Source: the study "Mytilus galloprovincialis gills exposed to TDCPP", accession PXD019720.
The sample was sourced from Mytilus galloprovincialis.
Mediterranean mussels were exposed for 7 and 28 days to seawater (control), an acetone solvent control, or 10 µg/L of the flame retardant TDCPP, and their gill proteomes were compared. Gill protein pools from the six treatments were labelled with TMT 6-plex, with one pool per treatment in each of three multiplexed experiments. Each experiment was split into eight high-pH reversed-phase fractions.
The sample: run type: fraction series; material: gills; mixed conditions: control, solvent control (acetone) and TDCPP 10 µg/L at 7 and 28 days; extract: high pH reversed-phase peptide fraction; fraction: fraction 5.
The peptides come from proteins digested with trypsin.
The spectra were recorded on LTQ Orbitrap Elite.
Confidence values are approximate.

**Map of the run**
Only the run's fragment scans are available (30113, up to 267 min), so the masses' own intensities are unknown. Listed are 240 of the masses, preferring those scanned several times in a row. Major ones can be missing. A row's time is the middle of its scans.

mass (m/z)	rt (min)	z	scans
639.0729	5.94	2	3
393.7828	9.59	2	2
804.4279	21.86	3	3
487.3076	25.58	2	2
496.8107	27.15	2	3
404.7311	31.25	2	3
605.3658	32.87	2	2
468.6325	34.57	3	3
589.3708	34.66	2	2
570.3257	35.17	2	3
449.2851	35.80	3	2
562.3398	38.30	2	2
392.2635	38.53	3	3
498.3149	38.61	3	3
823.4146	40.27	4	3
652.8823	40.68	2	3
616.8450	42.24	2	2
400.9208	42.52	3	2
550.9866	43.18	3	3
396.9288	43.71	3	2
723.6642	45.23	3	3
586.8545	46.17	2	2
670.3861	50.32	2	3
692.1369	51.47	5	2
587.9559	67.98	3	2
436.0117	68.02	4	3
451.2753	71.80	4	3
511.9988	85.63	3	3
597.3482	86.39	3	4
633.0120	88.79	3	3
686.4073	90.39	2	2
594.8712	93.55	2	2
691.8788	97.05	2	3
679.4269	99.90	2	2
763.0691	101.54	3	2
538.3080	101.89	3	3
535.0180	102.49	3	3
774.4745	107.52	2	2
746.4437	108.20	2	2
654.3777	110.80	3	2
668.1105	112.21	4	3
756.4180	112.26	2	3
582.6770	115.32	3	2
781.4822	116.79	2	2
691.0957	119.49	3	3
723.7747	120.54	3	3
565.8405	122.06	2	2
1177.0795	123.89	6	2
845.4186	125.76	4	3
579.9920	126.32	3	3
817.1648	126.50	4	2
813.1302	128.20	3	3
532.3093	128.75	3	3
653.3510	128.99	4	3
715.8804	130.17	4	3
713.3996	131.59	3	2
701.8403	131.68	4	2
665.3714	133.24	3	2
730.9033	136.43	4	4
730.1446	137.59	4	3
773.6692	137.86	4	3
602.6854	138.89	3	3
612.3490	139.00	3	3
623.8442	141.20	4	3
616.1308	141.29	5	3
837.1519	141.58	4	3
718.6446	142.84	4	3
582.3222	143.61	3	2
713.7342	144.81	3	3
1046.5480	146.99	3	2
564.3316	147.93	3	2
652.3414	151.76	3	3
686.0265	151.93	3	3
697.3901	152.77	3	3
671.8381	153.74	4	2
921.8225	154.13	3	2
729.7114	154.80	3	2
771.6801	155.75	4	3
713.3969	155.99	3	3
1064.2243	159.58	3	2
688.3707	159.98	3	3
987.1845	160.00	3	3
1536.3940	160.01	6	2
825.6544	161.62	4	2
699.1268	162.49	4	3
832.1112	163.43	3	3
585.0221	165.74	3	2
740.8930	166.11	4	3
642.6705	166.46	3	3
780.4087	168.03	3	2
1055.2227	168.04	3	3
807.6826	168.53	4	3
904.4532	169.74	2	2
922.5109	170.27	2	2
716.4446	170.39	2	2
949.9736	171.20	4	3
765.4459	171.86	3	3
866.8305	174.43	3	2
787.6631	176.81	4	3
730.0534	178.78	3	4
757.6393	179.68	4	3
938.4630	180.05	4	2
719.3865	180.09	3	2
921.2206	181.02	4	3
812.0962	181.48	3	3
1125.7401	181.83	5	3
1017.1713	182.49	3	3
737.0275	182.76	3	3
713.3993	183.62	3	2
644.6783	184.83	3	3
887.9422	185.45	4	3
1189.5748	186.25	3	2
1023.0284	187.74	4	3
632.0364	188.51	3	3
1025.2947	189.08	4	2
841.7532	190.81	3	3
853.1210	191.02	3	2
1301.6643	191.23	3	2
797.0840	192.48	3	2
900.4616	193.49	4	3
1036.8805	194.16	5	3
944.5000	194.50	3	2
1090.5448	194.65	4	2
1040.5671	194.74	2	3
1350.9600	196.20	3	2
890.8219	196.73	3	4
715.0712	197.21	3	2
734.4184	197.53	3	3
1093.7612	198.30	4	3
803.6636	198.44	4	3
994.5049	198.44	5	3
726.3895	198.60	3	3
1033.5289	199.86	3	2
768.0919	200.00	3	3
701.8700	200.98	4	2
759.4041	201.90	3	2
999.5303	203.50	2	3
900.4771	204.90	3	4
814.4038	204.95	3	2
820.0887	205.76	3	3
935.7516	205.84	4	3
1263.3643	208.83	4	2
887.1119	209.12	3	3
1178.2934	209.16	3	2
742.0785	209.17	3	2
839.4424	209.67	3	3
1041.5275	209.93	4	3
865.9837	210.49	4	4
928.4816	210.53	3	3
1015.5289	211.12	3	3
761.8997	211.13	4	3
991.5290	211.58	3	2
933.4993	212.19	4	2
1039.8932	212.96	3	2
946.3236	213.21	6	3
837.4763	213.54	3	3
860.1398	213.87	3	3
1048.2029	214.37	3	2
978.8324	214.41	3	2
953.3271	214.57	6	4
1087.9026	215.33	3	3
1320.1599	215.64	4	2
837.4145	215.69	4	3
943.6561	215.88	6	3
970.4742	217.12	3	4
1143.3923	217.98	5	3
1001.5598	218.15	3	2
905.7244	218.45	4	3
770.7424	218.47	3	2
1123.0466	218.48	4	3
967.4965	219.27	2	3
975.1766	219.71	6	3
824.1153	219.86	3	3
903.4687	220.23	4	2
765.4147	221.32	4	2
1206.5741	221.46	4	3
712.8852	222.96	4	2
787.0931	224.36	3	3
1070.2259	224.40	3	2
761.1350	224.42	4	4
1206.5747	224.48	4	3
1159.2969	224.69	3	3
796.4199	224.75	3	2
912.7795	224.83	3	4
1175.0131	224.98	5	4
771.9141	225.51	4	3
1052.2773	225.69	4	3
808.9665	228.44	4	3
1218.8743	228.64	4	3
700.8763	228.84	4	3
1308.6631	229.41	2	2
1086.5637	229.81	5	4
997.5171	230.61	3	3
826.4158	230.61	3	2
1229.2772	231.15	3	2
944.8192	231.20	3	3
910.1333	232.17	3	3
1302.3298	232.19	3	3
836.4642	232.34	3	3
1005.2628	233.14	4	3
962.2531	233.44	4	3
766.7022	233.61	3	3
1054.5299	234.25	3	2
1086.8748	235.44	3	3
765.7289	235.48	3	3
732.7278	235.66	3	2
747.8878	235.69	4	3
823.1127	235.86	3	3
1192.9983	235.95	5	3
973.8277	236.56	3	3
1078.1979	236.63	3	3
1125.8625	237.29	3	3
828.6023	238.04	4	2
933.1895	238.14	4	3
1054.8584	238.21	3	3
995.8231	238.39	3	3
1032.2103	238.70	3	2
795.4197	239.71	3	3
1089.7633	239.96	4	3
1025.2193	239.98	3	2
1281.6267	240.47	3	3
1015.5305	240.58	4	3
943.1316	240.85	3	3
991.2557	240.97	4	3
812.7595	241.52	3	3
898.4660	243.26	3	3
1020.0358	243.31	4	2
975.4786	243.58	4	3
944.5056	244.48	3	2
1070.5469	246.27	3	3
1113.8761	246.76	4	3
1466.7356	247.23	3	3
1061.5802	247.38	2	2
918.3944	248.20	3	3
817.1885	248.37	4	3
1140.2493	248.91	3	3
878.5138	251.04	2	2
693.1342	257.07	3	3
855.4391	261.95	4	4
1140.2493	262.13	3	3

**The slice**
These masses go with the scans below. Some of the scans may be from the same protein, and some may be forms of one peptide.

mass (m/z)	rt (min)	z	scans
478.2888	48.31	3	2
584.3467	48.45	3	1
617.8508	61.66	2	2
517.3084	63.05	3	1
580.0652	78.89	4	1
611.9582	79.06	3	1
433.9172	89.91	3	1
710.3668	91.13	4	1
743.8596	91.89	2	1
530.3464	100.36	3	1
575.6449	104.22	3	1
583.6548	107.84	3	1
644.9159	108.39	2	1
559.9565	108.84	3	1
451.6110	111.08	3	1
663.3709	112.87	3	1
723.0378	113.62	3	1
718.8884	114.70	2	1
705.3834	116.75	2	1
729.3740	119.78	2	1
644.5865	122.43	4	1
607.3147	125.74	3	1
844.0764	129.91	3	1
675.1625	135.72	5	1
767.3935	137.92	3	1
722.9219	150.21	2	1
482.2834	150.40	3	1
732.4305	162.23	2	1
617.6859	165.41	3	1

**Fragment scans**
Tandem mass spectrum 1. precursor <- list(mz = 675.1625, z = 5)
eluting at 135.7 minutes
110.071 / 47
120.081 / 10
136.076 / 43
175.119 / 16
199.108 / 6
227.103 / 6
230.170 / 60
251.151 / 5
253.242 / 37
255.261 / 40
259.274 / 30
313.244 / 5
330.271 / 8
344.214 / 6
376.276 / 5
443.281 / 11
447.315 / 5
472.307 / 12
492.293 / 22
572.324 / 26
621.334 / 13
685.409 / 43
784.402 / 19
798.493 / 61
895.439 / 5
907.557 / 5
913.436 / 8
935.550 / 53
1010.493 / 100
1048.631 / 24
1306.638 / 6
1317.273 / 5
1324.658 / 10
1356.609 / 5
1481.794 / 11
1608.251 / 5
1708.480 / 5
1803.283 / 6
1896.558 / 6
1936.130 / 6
ID: (+229.16)-NVELLHIHTEGPGTYNK(+229.16)PEYEGIFR
Confidence: 0.99
Also possible: none close
Explained peaks:
imm H	110.071
imm F	120.081
imm Y	136.076
y1	175.119
internal PE-CO	199.108
internal PE	227.103
tag ion	230.170
internal LH	251.151
b1	344.214
b2	443.281
internal NK(+229.16)	472.307
y4	492.293
b3	572.324
y5	621.334
b4	685.409
y6	784.402
b5	798.493
a6	907.557
y7	913.436
b6	935.550
y8	1010.493
b7	1048.631
y10	1481.794

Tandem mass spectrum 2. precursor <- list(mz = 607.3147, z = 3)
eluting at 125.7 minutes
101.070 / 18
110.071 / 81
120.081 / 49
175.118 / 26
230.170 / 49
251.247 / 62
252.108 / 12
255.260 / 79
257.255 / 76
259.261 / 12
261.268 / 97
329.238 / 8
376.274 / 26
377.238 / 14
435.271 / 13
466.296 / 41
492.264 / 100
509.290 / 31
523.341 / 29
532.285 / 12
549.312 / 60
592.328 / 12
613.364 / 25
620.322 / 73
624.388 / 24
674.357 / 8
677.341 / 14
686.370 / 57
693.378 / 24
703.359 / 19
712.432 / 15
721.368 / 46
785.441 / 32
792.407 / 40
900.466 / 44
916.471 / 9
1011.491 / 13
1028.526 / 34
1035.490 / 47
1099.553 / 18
ID: (+229.16)-FDQTAQDVHNFIR
Confidence: 0.99
Also possible: none close
Explained peaks:
imm Q	101.070
imm H	110.071
imm F	120.081
y1	175.118
tag ion	230.170
internal HN	252.108
b1	377.238
y3	435.271
b2	492.264
y4-NH3	532.285
y4	549.312
a3	592.328
b3	620.322
y5	686.370
a4	693.378
b4-H2O	703.359
b4	721.368
y6	785.441
b5	792.407
y7	900.466
y8-NH3	1011.491
y8	1028.526
b7	1035.490
y9	1099.553

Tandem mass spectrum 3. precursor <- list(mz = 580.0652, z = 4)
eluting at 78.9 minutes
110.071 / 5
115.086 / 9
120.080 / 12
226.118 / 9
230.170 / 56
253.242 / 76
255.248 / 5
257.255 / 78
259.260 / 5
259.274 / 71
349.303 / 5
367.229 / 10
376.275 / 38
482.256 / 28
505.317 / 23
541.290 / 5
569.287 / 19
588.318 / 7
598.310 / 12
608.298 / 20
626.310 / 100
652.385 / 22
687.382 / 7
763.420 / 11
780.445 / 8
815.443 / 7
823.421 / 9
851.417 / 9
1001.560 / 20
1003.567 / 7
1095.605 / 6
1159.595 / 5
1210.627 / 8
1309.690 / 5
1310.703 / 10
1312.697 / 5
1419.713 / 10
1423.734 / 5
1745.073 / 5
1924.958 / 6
ID: (+229.16)-HDSGPQVDK(+229.16)DQFEK(+229.16)
Confidence: 0.99
Also possible: none close
Explained peaks:
imm H	110.071
imm F	120.080
internal PQ	226.118
tag ion	230.170
b1	367.229
y1	376.275
b2	482.256
y2	505.317
a3	541.290
b3	569.287
internal DK(+229.16)D	588.318
a4	598.310
b4-H2O	608.298
b4	626.310
y3	652.385
internal VDK(+229.16)D	687.382
y4-NH3	763.420
y4	780.445
a6	823.421
b6	851.417
b13-NH3	1924.958

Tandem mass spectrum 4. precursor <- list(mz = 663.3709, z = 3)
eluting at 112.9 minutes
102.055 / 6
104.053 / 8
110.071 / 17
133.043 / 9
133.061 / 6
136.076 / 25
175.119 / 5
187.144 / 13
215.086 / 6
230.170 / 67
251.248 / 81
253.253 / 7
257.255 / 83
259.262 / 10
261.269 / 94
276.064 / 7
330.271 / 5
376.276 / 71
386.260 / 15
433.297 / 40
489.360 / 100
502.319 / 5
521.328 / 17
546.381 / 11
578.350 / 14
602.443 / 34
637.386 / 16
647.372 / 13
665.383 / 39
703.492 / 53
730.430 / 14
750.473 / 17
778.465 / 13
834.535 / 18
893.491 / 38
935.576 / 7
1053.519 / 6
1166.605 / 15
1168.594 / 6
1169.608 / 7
ID: YK(+229.16)GSIDC(+57.02)TMTIIK(+229.16)
Confidence: 0.99
Also possible: none close
Explained peaks:
imm M	104.053
imm C(cam)	133.043
imm Y	136.076
tag ion	230.170
internal DC(+57.02)	276.064
y1	376.276
y2	489.360
internal K(+229.16)GS	502.319
b2	521.328
b3	578.350
y3	602.443
a4	637.386
b4-H2O	647.372
b4	665.383
y4	703.492
a5	750.473
b5	778.465
y5	834.535
b6	893.491
y6	935.576
b7	1053.519

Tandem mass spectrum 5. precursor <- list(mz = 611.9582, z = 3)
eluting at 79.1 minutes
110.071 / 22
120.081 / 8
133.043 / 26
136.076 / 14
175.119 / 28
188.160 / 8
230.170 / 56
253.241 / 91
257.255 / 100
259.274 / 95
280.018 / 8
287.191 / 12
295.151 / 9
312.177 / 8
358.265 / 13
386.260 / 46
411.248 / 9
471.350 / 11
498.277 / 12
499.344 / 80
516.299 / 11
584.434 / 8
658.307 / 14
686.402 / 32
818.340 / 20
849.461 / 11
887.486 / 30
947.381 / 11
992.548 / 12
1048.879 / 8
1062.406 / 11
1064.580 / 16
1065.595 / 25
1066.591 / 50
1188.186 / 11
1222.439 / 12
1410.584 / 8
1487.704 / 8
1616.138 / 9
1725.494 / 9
ID: (+229.16)-GVLIC(+57.02)DEC(+57.02)C(+57.02)SVHR
Confidence: 0.99
Also possible: none close
Explained peaks:
imm H	110.071
imm C(cam)	133.043
y1	175.119
tag ion	230.170
b1	287.191
y2-NH3	295.151
y2	312.177
a2	358.265
b2	386.260
y3	411.248
a3	471.350
y4	498.277
b3	499.344
y5	658.307
y6	818.340
b6	887.486
y7	947.381
y8	1062.406
y9	1222.439

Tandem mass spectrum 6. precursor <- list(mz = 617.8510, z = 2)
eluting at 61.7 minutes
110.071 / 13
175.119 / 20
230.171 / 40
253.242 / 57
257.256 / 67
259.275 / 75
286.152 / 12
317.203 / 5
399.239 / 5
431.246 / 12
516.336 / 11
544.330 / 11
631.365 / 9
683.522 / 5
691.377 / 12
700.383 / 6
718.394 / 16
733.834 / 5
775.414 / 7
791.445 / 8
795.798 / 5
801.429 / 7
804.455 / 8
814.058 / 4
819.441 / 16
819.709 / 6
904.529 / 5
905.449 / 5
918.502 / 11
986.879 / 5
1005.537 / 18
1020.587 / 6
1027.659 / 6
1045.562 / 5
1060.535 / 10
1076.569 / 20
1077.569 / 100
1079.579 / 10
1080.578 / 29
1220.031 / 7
ID: (+229.16)-SNISSTLQR
Confidence: 0.99
Also possible: none close
Explained peaks:
y1	175.119
tag ion	230.171
y2-NH3	286.152
b1	317.203
y3-NH3	399.239
b2	431.246
a3	516.336
b3	544.330
b4	631.365
y6	691.377
b5-H2O	700.383
b5	718.394
a6	791.445
b6-H2O	801.429
y7	804.455
b6	819.441
y8	918.502

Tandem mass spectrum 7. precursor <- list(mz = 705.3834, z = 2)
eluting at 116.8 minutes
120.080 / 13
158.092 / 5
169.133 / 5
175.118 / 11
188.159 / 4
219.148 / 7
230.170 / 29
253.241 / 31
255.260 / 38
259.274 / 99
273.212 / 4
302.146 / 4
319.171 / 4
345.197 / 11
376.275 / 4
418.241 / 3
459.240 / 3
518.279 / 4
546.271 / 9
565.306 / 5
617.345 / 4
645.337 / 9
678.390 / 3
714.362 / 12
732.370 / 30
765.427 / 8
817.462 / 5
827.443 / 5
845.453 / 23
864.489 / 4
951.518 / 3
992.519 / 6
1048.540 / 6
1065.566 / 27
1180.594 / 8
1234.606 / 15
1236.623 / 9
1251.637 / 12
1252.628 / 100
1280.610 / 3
ID: (+229.16)-DNSVSIFVSGR
Confidence: 0.99
Also possible: none close
Explained peaks:
imm F	120.080
y1-NH3	158.092
y1	175.118
tag ion	230.170
y3-NH3	302.146
y3	319.171
b1	345.197
y4	418.241
b2	459.240
a3	518.279
b3	546.271
y5	565.306
a4	617.345
b4	645.337
y6	678.390
b5-H2O	714.362
b5	732.370
y7	765.427
a6	817.462
b6-H2O	827.443
b6	845.453
y8	864.489
y9	951.518
b7	992.519
y10-NH3	1048.540
y10	1065.566

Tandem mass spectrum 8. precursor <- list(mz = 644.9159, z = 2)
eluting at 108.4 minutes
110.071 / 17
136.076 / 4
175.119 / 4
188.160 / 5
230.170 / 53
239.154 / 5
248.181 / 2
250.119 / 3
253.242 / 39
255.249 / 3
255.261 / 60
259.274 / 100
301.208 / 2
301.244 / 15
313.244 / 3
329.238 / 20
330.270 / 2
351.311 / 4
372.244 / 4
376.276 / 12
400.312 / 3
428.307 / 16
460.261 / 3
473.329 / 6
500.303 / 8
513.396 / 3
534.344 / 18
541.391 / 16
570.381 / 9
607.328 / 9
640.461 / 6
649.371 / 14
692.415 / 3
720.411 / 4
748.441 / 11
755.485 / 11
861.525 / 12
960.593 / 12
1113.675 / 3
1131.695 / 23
ID: (+229.16)-VVLVDGTK(+229.16)
Confidence: 0.99
Also possible: none close
Explained peaks:
tag ion	230.170
a1	301.244
b1	329.238
y1	376.276
a2	400.312
b2	428.307
a3	513.396
y3	534.344
b3	541.391
b4	640.461
y4	649.371
y5	748.441
b5	755.485
y6	861.525
y7	960.593

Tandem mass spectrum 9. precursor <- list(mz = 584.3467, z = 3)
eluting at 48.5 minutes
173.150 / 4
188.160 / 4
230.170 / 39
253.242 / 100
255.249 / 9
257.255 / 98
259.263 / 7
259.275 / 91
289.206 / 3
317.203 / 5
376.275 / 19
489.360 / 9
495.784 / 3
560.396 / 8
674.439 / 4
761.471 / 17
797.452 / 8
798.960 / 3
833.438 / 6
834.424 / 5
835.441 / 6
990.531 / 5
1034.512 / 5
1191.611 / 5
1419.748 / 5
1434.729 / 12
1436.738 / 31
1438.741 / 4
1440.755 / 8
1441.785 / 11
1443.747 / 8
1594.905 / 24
ID: (+229.16)-SSK(+229.16)NDSNAIK(+229.16)
Confidence: 0.90
Also possible: none close
Explained peaks:
tag ion	230.170
a1	289.206
b1	317.203
y1	376.275
y2	489.360
b5++	495.784
y3	560.396
y4	674.439
y5	761.471

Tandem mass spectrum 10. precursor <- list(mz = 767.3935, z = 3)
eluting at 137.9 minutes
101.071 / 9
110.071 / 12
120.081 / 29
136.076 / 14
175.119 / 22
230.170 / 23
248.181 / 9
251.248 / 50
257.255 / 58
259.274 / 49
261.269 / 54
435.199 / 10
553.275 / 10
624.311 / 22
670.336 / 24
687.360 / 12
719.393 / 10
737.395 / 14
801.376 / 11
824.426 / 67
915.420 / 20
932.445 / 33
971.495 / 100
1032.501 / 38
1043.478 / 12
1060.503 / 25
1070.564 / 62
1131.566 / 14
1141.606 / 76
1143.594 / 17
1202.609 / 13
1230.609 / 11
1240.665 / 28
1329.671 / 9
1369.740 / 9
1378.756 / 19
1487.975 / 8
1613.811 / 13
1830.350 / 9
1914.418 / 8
ID: (+229.16)-GREDMNQVAVFSLATNYR
Confidence: 0.99
Also possible: none close
Explained peaks:
imm Q	101.071
imm F	120.081
imm Y	136.076
y1	175.119
tag ion	230.170
y3-NH3	435.199
y4	553.275
y5	624.311
b4-NH3	670.336
b4	687.360
y6	737.395
b5-NH3	801.376
y7	824.426
b6-NH3	915.420
b6	932.445
y8	971.495
b7-NH3	1043.478
b7	1060.503
y9	1070.564
y10	1141.606
a9	1202.609
b9	1230.609
y11	1240.665
b10	1329.671
y14	1613.811

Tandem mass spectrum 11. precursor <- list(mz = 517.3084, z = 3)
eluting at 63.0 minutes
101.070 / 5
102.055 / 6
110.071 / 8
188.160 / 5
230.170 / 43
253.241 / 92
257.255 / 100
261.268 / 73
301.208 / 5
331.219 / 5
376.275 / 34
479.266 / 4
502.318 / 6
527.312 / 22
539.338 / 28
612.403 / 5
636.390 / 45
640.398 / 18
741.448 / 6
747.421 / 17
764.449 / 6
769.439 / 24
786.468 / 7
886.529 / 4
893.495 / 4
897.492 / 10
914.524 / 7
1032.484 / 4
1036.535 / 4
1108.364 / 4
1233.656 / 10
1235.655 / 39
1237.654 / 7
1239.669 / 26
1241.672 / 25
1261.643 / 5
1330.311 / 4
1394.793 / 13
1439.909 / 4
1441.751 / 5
ID: (+229.16)-TGRLEQPYK(+229.16)
Confidence: 0.99
Also possible: none close
Explained peaks:
imm Q	101.070
imm E	102.055
tag ion	230.170
b1	331.219
y1	376.275
b3-NH3	527.312
y2	539.338
y3	636.390
b4-NH3	640.398
y4-NH3	747.421
y4	764.449
b5-NH3	769.439
b5	786.468
a6	886.529
y5	893.495
b6-NH3	897.492
b6	914.524

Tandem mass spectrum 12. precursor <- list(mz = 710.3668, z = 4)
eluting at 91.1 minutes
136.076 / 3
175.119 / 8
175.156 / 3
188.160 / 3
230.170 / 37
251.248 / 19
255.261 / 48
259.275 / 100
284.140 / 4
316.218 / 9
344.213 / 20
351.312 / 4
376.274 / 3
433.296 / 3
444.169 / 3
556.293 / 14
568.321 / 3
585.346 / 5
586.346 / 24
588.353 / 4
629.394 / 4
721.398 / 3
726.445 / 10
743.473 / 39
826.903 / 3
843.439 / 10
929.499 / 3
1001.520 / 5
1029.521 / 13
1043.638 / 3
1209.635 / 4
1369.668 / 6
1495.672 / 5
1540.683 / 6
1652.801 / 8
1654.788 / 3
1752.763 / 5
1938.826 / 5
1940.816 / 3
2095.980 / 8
ID: (+229.16)-NPDGSK(+229.16)EPWC(+57.02)YTSDPNK(+229.16)R
Confidence: 0.90
Also possible: none close
Explained peaks:
imm Y	136.076
y1	175.119
tag ion	230.170
a1	316.218
b1	344.213
internal PWC(+57.02)	444.169
b3	556.293
y3-NH3	629.394
y4-NH3	726.445
y4	743.473
y11++	826.903
internal PDGSK(+229.16)E	843.439
y8	1209.635
y9	1369.668
y11	1652.801
b14	2095.980

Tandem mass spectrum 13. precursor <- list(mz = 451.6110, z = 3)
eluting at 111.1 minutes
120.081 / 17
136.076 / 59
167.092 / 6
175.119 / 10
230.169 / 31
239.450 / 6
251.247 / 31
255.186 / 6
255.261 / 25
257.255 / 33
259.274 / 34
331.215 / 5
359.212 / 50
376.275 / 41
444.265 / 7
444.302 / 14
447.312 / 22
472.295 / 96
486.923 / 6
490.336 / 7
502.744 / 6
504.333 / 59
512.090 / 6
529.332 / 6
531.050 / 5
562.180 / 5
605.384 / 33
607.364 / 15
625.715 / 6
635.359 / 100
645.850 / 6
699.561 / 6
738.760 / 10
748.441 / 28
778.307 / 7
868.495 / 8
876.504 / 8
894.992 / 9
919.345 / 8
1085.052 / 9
ID: (+229.16)-ELYITGAK(+229.16)
Confidence: 0.99
Also possible: none close
Explained peaks:
imm Y	136.076
tag ion	230.169
a1	331.215
b1	359.212
y1	376.275
a2	444.302
y2	447.312
b2	472.295
y3	504.333
y4	605.384
a3	607.364
b3	635.359
b4	748.441

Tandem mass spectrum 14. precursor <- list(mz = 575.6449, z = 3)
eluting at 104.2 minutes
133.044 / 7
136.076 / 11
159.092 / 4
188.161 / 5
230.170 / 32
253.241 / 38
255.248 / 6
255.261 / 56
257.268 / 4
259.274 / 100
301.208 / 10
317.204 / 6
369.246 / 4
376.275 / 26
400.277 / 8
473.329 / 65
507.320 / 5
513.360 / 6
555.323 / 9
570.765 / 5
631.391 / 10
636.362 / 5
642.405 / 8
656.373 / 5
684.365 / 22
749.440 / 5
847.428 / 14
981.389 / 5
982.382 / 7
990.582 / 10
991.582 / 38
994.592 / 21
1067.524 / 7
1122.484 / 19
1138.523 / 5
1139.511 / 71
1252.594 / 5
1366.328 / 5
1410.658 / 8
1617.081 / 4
ID: (+229.16)-RWEYC(+57.02)DIPK(+229.16)
Confidence: 0.90
Also possible: none close
Explained peaks:
imm C(cam)	133.044
imm Y	136.076
imm W	159.092
tag ion	230.170
y1	376.275
y2	473.329
b2-NH3	555.323
b3-NH3	684.365
b4-NH3	847.428
b6-NH3	1122.484
b6	1139.511
b7	1252.594

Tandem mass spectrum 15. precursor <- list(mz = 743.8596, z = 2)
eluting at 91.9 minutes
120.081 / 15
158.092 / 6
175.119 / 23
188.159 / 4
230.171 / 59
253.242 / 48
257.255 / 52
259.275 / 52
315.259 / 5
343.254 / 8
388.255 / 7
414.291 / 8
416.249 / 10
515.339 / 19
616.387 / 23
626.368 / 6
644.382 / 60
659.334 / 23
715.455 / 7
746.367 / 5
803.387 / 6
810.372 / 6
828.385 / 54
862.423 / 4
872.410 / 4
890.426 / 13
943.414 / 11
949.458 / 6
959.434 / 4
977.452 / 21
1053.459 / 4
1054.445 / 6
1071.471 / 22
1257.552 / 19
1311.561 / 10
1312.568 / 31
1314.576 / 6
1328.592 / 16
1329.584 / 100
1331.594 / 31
ID: (+229.16)-WQDSGSSFSTR
Confidence: 0.99
Also possible: none close
Explained peaks:
imm F	120.081
y1-NH3	158.092
y1	175.119
tag ion	230.171
a1	388.255
b1	416.249
b3	659.334
b4	746.367
b5	803.387
y8-H2O	810.372
y8	828.385
a6	862.423
b6-H2O	872.410
b6	890.426
y9	943.414
a7	949.458
b7-H2O	959.434
b7	977.452
y10-H2O	1053.459
y10-NH3	1054.445
y10	1071.471

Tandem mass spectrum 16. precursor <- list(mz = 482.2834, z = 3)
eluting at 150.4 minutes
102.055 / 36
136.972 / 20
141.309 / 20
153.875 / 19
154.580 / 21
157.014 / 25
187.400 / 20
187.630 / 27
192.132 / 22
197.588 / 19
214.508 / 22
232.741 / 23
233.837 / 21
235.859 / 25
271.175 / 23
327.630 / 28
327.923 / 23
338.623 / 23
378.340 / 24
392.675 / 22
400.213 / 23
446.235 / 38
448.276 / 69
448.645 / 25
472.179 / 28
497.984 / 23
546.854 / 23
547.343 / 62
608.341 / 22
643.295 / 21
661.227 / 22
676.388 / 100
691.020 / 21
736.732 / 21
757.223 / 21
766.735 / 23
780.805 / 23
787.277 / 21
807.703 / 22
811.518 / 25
ID: (+229.16)-FAVEPLIAAER
Confidence: 0.90
Also possible: none close
Explained peaks:
imm E	102.055
y4	446.235
b2	448.276
b3	547.343
b4	676.388

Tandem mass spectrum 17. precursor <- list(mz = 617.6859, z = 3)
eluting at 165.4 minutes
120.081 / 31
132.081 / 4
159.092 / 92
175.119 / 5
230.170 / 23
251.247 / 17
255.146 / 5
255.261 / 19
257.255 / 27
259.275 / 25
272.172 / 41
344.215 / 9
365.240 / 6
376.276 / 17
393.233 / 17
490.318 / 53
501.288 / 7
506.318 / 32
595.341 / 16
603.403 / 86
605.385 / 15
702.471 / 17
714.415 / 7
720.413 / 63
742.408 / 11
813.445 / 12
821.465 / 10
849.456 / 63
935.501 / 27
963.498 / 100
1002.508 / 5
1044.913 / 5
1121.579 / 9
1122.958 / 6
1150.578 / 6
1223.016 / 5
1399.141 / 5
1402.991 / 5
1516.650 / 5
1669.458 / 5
ID: (+229.16)-YIVDENWVINK(+229.16)
Confidence: 0.99
Also possible: none close
Explained peaks:
imm W	159.092
tag ion	230.170
a1	365.240
y1	376.276
b1	393.233
y2	490.318
b2	506.318
y3	603.403
b3	605.385
y4	702.471
b4	720.413
a5	821.465
b5	849.456
a6	935.501
b6	963.498

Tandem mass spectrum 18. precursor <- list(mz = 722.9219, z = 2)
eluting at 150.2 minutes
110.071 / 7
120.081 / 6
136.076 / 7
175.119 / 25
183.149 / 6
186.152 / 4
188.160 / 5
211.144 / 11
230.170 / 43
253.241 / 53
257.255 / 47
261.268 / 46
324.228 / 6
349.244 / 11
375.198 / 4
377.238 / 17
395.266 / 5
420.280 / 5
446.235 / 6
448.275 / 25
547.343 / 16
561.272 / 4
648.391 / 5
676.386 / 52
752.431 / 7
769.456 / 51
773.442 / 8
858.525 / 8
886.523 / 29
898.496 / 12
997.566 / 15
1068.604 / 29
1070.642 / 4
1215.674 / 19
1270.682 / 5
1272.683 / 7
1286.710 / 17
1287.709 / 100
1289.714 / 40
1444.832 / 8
Same neutral mass as scan 16, in a different charge state and at about the same time. Recurring here: that scan's b2, b3, b4 and y4.
ID: (+229.16)-FAVEPLIAAER
Confidence: 0.99
Also possible: none close
Explained peaks:
imm F	120.081
y1	175.119
internal PL-CO	183.149
internal PL	211.144
tag ion	230.170
internal PLI	324.228
a1	349.244
y3	375.198
b1	377.238
internal PLIA	395.266
a2	420.280
y4	446.235
b2	448.275
b3	547.343
a4	648.391
b4	676.386
y7-NH3	752.431
y7	769.456
b5	773.442
a6	858.525
b6	886.523
y8	898.496
y9	997.566
y10	1068.604
b8	1070.642
precursor	1444.832

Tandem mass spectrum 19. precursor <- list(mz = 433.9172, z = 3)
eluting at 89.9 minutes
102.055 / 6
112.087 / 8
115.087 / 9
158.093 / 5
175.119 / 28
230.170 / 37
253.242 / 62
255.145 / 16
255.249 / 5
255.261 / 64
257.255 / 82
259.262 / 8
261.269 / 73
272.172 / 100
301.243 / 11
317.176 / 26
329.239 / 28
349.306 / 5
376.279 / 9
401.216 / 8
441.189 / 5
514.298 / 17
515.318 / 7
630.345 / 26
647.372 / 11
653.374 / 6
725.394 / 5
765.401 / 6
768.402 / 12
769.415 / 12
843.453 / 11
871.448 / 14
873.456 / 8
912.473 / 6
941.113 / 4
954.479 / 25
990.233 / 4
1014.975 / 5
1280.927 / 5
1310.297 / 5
ID: (+229.16)-VWDRIEPR
Confidence: 0.99
Also possible: none close
Explained peaks:
imm E	102.055
imm R-NH3	112.087
y1-NH3	158.093
y1	175.119
tag ion	230.170
y2-NH3	255.145
y2	272.172
a1	301.243
b1	329.239
y3	401.216
y4	514.298
b2	515.318
b3	630.345
y5-NH3	653.374
y6-NH3	768.402
b4-NH3	769.415
y7-NH3	954.479

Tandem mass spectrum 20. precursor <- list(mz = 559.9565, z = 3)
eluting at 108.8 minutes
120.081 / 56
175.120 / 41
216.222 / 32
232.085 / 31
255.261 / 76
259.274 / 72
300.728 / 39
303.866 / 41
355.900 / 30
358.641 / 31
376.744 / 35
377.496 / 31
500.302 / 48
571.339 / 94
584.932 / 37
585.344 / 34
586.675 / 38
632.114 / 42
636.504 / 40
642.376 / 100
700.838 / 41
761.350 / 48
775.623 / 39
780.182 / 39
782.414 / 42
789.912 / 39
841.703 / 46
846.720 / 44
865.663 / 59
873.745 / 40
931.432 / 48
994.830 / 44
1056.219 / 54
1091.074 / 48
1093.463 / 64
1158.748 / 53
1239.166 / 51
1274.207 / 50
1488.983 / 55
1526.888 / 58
ID: (+229.16)-AAQAAFQPDSTWR
Confidence: 0.90
Also possible: none close
Explained peaks:
imm F	120.081
y1	175.120
b3	500.302
b4	571.339
b5	642.376
y6	761.350

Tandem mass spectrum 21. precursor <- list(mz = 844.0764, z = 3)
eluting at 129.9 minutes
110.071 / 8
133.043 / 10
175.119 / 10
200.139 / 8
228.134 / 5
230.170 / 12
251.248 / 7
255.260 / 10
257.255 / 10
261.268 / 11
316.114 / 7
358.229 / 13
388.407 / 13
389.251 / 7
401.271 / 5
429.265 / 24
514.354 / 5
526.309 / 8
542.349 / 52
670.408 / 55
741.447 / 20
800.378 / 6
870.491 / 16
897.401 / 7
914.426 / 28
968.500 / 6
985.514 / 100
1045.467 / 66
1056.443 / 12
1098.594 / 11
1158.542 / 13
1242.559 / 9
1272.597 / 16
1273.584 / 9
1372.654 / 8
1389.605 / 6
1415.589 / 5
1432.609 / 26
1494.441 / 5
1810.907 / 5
ID: (+229.16)-QAIQAEDLC(+57.02)NIMNNC(+57.02)HTIR
Confidence: 0.99
Also possible: none close
Explained peaks:
imm H	110.071
imm C(cam)	133.043
y1	175.119
internal NI-CO	200.139
internal NI	228.134
tag ion	230.170
internal AED	316.114
b1	358.229
y3	389.251
a2	401.271
b2	429.265
a3	514.354
y4	526.309
b3	542.349
b4	670.408
b5	741.447
y6	800.378
b6	870.491
y7-NH3	897.401
y7	914.426
b7-NH3	968.500
b7	985.514
y8	1045.467
b8	1098.594
y9	1158.542
y10	1272.597
b10	1372.654
y11-NH3	1415.589
y11	1432.609

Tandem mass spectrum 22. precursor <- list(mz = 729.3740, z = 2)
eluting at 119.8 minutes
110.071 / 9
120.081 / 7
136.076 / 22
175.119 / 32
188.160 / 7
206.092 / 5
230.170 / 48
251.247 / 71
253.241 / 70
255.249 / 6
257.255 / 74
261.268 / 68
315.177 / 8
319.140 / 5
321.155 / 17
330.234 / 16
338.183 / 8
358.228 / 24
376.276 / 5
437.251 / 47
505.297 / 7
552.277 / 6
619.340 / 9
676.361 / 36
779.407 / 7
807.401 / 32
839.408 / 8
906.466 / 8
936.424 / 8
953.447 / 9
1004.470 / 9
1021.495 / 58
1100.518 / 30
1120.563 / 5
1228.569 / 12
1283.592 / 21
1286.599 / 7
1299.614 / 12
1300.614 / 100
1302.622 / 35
ID: (+229.16)-QFNGMVDVYR
Confidence: 0.99
Also possible: none close
Explained peaks:
imm F	120.081
imm Y	136.076
y1	175.119
tag ion	230.170
internal FNG	319.140
y2-NH3	321.155
a1	330.234
y2	338.183
b1	358.228
y3	437.251
b2	505.297
y4	552.277
b3	619.340
b4	676.361
a5	779.407
b5	807.401
y7	839.408
b6	906.466
y8-NH3	936.424
y8	953.447
b7-NH3	1004.470
b7	1021.495
y9	1100.518
b8	1120.563

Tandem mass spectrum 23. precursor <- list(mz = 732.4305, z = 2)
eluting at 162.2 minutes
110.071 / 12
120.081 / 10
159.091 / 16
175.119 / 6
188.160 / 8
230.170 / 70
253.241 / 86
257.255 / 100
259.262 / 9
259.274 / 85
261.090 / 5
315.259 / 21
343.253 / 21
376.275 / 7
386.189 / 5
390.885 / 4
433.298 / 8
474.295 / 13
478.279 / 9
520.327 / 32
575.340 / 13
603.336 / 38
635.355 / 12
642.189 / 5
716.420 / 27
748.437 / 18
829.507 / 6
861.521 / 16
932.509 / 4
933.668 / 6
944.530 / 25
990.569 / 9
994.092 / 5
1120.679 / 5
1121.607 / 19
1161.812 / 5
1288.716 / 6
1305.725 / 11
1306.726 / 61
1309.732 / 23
ID: (+229.16)-IMELIDSGK(+229.16)
Confidence: 0.99
Also possible: none close
Explained peaks:
tag ion	230.170
a1	315.259
b1	343.253
y1	376.275
y2	433.298
b2	474.295
y3	520.327
a3	575.340
b3	603.336
y4	635.355
b4	716.420
y5	748.437
b5	829.507
y6	861.521
b6	944.530
y7	990.569
y8	1121.607

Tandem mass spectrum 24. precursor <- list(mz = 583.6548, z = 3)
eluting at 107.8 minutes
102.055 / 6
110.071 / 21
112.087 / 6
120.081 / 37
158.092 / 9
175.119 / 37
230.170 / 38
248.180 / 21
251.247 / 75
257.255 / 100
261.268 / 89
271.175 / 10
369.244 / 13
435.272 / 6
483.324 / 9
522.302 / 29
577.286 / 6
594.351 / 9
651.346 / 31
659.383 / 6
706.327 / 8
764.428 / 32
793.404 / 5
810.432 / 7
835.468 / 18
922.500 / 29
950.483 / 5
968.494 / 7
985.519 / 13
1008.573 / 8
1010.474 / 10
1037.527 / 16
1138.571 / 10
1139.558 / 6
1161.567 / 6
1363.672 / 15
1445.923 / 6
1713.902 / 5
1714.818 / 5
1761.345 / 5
ID: (+229.16)-RPQTDSALESFIR
Confidence: 0.99
Also possible: none close
Explained peaks:
imm E	102.055
imm R-NH3	112.087
imm F	120.081
y1-NH3	158.092
y1	175.119
tag ion	230.170
y2-NH3	271.175
y3	435.272
b2	483.324
y4	522.302
b3-NH3	594.351
y5	651.346
y6	764.428
b5-NH3	810.432
y7	835.468
y8	922.500
b7-NH3	968.494
b7	985.519
y9	1037.527
y10	1138.571
y12	1363.672

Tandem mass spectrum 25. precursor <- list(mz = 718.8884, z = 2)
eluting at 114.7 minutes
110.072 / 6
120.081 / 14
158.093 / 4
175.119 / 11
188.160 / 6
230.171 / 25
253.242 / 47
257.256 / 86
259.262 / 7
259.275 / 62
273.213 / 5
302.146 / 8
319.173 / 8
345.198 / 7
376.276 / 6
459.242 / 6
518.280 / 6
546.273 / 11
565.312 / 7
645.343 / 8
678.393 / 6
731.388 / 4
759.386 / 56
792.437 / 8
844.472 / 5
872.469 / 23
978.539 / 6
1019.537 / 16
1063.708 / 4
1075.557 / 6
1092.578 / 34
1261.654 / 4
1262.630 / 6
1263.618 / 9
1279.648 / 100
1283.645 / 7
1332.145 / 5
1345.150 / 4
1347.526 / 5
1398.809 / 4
ID: (+229.16)-DNSVNIFVSGR
Confidence: 0.99
Also possible: none close
Explained peaks:
imm F	120.081
y1-NH3	158.093
y1	175.119
tag ion	230.171
y3-NH3	302.146
y3	319.173
b1	345.198
b2	459.242
a3	518.280
b3	546.273
y5	565.312
b4	645.343
y6	678.393
a5	731.388
b5	759.386
y7	792.437
a6	844.472
b6	872.469
y9	978.539
b7	1019.537
y10-NH3	1075.557
y10	1092.578

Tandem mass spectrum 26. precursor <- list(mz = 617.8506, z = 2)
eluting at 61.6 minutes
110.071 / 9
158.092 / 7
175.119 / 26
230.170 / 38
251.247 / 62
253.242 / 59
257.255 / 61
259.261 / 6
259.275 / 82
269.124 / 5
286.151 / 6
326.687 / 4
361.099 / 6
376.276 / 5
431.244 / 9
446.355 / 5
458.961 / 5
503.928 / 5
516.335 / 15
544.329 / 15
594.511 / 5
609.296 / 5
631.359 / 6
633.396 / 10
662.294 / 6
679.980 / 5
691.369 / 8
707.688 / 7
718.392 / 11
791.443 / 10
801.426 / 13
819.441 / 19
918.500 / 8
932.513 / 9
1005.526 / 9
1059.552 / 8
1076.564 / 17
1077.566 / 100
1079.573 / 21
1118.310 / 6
Same precursor as scan 6 and at about the same time. Recurring here: that scan's b2, b3, b4, b5, b6, y1, y6 and y8.
ID: (+229.16)-SNISSTLQR
Confidence: 0.99
Also possible: none close
Explained peaks:
y1-NH3	158.092
y1	175.119
tag ion	230.170
y2-NH3	286.151
b2	431.244
a3	516.335
b3	544.329
b4	631.359
y6	691.369
b5	718.392
a6	791.443
b6-H2O	801.426
b6	819.441
y8	918.500
b7	932.513

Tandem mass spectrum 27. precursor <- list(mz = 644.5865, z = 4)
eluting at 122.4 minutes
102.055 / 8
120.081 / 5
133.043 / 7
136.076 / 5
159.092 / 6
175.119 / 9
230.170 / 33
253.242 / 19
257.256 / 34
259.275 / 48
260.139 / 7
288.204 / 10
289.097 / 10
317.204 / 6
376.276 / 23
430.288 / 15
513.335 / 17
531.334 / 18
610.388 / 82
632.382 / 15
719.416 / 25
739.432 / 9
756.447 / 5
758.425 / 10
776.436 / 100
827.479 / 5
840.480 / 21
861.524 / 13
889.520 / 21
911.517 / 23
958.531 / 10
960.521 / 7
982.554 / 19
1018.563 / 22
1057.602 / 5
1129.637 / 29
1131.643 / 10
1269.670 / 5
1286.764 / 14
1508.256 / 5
ID: (+229.16)-SITTSGIEC(+57.02)QTWAATEPHK(+229.16)
Confidence: 0.99
Also possible: none close
Explained peaks:
imm E	102.055
imm C(cam)	133.043
imm W	159.092
tag ion	230.170
internal C(+57.02)Q	289.097
b1	317.204
y1	376.276
b2	430.288
y2	513.335
b3	531.334
y3	610.388
b4	632.382
b5	719.416
y4	739.432
b6-H2O	758.425
b6	776.436
y5	840.480
a7	861.524
b7	889.520
y6	911.517
y7	982.554
b8	1018.563
y9	1269.670

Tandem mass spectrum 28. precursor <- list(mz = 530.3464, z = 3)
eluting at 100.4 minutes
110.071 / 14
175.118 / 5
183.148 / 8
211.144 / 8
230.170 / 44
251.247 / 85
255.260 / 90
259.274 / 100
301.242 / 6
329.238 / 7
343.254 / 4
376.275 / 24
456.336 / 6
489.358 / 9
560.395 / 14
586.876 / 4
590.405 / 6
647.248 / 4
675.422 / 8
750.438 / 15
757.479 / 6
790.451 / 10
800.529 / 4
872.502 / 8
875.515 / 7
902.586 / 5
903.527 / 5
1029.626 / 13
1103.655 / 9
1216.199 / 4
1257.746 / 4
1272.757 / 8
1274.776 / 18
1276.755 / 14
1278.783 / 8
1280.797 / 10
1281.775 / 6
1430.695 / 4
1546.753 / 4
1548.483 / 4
ID: (+229.16)-VK(+229.16)IDDALK(+229.16)
Confidence: 0.98
Also possible: none close
Explained peaks:
tag ion	230.170
a1	301.242
b1	329.238
y1	376.275
y2	489.358
y3	560.395
y4	675.422
y5	790.451
y6	903.527
b5	1029.626

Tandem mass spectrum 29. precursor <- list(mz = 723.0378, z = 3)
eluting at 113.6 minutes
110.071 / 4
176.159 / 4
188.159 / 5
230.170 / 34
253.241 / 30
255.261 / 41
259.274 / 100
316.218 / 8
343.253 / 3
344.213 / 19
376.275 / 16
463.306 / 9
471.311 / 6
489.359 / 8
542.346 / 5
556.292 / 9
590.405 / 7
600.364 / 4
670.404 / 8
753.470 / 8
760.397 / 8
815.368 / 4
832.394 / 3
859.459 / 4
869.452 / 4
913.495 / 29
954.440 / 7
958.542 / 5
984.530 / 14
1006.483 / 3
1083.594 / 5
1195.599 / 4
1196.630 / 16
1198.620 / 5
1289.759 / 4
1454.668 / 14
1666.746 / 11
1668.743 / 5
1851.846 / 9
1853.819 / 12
ID: (+229.16)-NPDGSDRPWC(+57.02)YTIK(+229.16)
Confidence: 0.99
Also possible: none close
Explained peaks:
tag ion	230.170
a1	316.218
b1	344.213
y1	376.275
y2	489.359
b3	556.292
y3	590.405
y4	753.470
b6	815.368
y5	913.495
b7-NH3	954.440
y7	1196.630

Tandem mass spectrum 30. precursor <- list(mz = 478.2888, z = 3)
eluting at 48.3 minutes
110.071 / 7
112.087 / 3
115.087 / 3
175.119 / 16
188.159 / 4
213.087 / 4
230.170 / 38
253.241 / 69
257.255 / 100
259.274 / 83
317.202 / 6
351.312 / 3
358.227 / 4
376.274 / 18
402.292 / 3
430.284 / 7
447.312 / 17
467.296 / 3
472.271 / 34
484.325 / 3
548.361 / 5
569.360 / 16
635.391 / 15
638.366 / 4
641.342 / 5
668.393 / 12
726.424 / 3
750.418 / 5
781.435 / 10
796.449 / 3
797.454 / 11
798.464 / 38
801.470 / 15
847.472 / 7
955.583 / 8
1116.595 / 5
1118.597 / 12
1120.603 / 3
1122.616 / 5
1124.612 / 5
ID: (+229.16)-SIRPDSTAK(+229.16)
Confidence: 0.99
Also possible: none close
Explained peaks:
imm R-NH3	112.087
tag ion	230.170
b1	317.202
y1	376.274
a2	402.292
b2	430.284
y2	447.312
y3	548.361
b3-NH3	569.360
y4	635.391
y5	750.418
b5-NH3	781.435
b5	798.464
y6	847.472

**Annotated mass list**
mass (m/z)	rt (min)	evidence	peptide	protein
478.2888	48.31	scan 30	(+229.16)-SIRPDSTAK(+229.16)	Heat shock 70 kDa protein 12B (A0A8B6GHH8)
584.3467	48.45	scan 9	(+229.16)-SSK(+229.16)NDSNAIK(+229.16)	ADP/ATP translocase (A0A8B6GV47)
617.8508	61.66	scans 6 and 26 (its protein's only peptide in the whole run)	(+229.16)-SNISSTLQR	L-gulonate 3-dehydrogenase (A0A8B6BG73) (rests on one peptide)
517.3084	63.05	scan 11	(+229.16)-TGRLEQPYK(+229.16)	ADP/ATP translocase (A0A8B6GV47)
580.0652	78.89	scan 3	(+229.16)-HDSGPQVDK(+229.16)DQFEK(+229.16)	Omega-crystallin (A0A8B6GKQ4)
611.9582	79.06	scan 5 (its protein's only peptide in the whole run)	(+229.16)-GVLIC(+57.02)DEC(+57.02)C(+57.02)SVHR	G protein-coupled receptor kinase interactor 2 (A0A8B6FHW5) (rests on one peptide)
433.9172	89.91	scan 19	(+229.16)-VWDRIEPR	Formyltetrahydrofolate dehydrogenase (A0A8B6EX80)
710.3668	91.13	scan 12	(+229.16)-NPDGSK(+229.16)EPWC(+57.02)YTSDPNK(+229.16)R	Uncharacterized protein (A0A8B6ERS9)
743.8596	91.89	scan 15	(+229.16)-WQDSGSSFSTR	Speriolin C-terminal domain-containing protein (A0A8B6BFZ5)
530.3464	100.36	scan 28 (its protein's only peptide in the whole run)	(+229.16)-VK(+229.16)IDDALK(+229.16)	Prostaglandin reductase 1 (A0A8B6GK88) (rests on one peptide)
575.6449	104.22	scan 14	(+229.16)-RWEYC(+57.02)DIPK(+229.16)	Uncharacterized protein (A0A8B6ERS9)
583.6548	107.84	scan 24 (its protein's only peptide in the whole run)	(+229.16)-RPQTDSALESFIR	Stromal membrane-associated protein (A0A8B6GB04) (rests on one peptide)
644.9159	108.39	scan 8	(+229.16)-VVLVDGTK(+229.16)	Uncharacterized protein (A0A8B6ERS9)
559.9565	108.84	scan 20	(+229.16)-AAQAAFQPDSTWR	Omega-crystallin (A0A8B6GKQ4)
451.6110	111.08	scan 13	(+229.16)-ELYITGAK(+229.16)	40S ribosomal protein S7 (A0A8B6BS10)
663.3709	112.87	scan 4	YK(+229.16)GSIDC(+57.02)TMTIIK(+229.16)	ADP/ATP translocase (A0A8B6GV47)
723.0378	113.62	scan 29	(+229.16)-NPDGSDRPWC(+57.02)YTIK(+229.16)	Uncharacterized protein (A0A8B6ERS9)
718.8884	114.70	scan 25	(+229.16)-DNSVNIFVSGR	Uncharacterized protein (A0A8B6ERS9)
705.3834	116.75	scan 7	(+229.16)-DNSVSIFVSGR	a variant or close relative of Uncharacterized protein (A0A8B6ERS9)
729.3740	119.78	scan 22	(+229.16)-QFNGMVDVYR	ADP/ATP translocase (A0A8B6GV47)
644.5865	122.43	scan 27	(+229.16)-SITTSGIEC(+57.02)QTWAATEPHK(+229.16)	Uncharacterized protein (A0A8B6ERS9)
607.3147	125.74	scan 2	(+229.16)-FDQTAQDVHNFIR	Formyltetrahydrofolate dehydrogenase (A0A8B6EX80)
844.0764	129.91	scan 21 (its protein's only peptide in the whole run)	(+229.16)-QAIQAEDLC(+57.02)NIMNNC(+57.02)HTIR	EF-hand domain-containing protein (A0A8B6FWE6) (rests on one peptide)
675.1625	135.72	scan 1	(+229.16)-NVELLHIHTEGPGTYNK(+229.16)PEYEGIFR	Acetyl-CoA hydrolase (A0A8B6CDR5)
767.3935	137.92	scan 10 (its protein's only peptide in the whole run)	(+229.16)-GREDMNQVAVFSLATNYR	Single-stranded DNA-binding protein (A0A8B6HJ84) (rests on one peptide)
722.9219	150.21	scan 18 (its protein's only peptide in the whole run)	(+229.16)-FAVEPLIAAER	NADH dehydrogenase [ubiquinone] 1 alpha subcomplex subunit 13 (A0A8B6CUD5) (rests on one peptide)
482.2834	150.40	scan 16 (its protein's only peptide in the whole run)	(+229.16)-FAVEPLIAAER	NADH dehydrogenase [ubiquinone] 1 alpha subcomplex subunit 13 (A0A8B6CUD5) (rests on one peptide)
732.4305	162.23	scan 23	(+229.16)-IMELIDSGK(+229.16)	Omega-crystallin (A0A8B6GKQ4)
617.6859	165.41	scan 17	(+229.16)-YIVDENWVINK(+229.16)	5'-AMP-activated protein kinase subunit beta-1 (A0A8B6BQ82)

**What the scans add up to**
- Scans 2 and 19: 2 peptides of Formyltetrahydrofolate dehydrogenase (MGAL_10B092201A, A0A8B6EX80). These scans cover residues 234-246 and 270-277 of its 845 residues.
- Scans 3, 20 and 23: 3 peptides of Omega-crystallin (MGAL_10B023521, A0A8B6GKQ4). These scans cover residues 60-72 and 334-356 of its 540 residues.
- Scans 4, 9, 11 and 22: 4 peptides of ADP/ATP translocase (MGAL_10B012675, A0A8B6GV47). These scans cover residues 44-52, 101-110, 153-162 and 247-259 of its 303 residues.
- Scans 7, 8, 12, 14, 25, 27 and 29: 7 peptides of Uncharacterized protein (MGAL_10B020862, A0A8B6ERS9) or of its close relatives.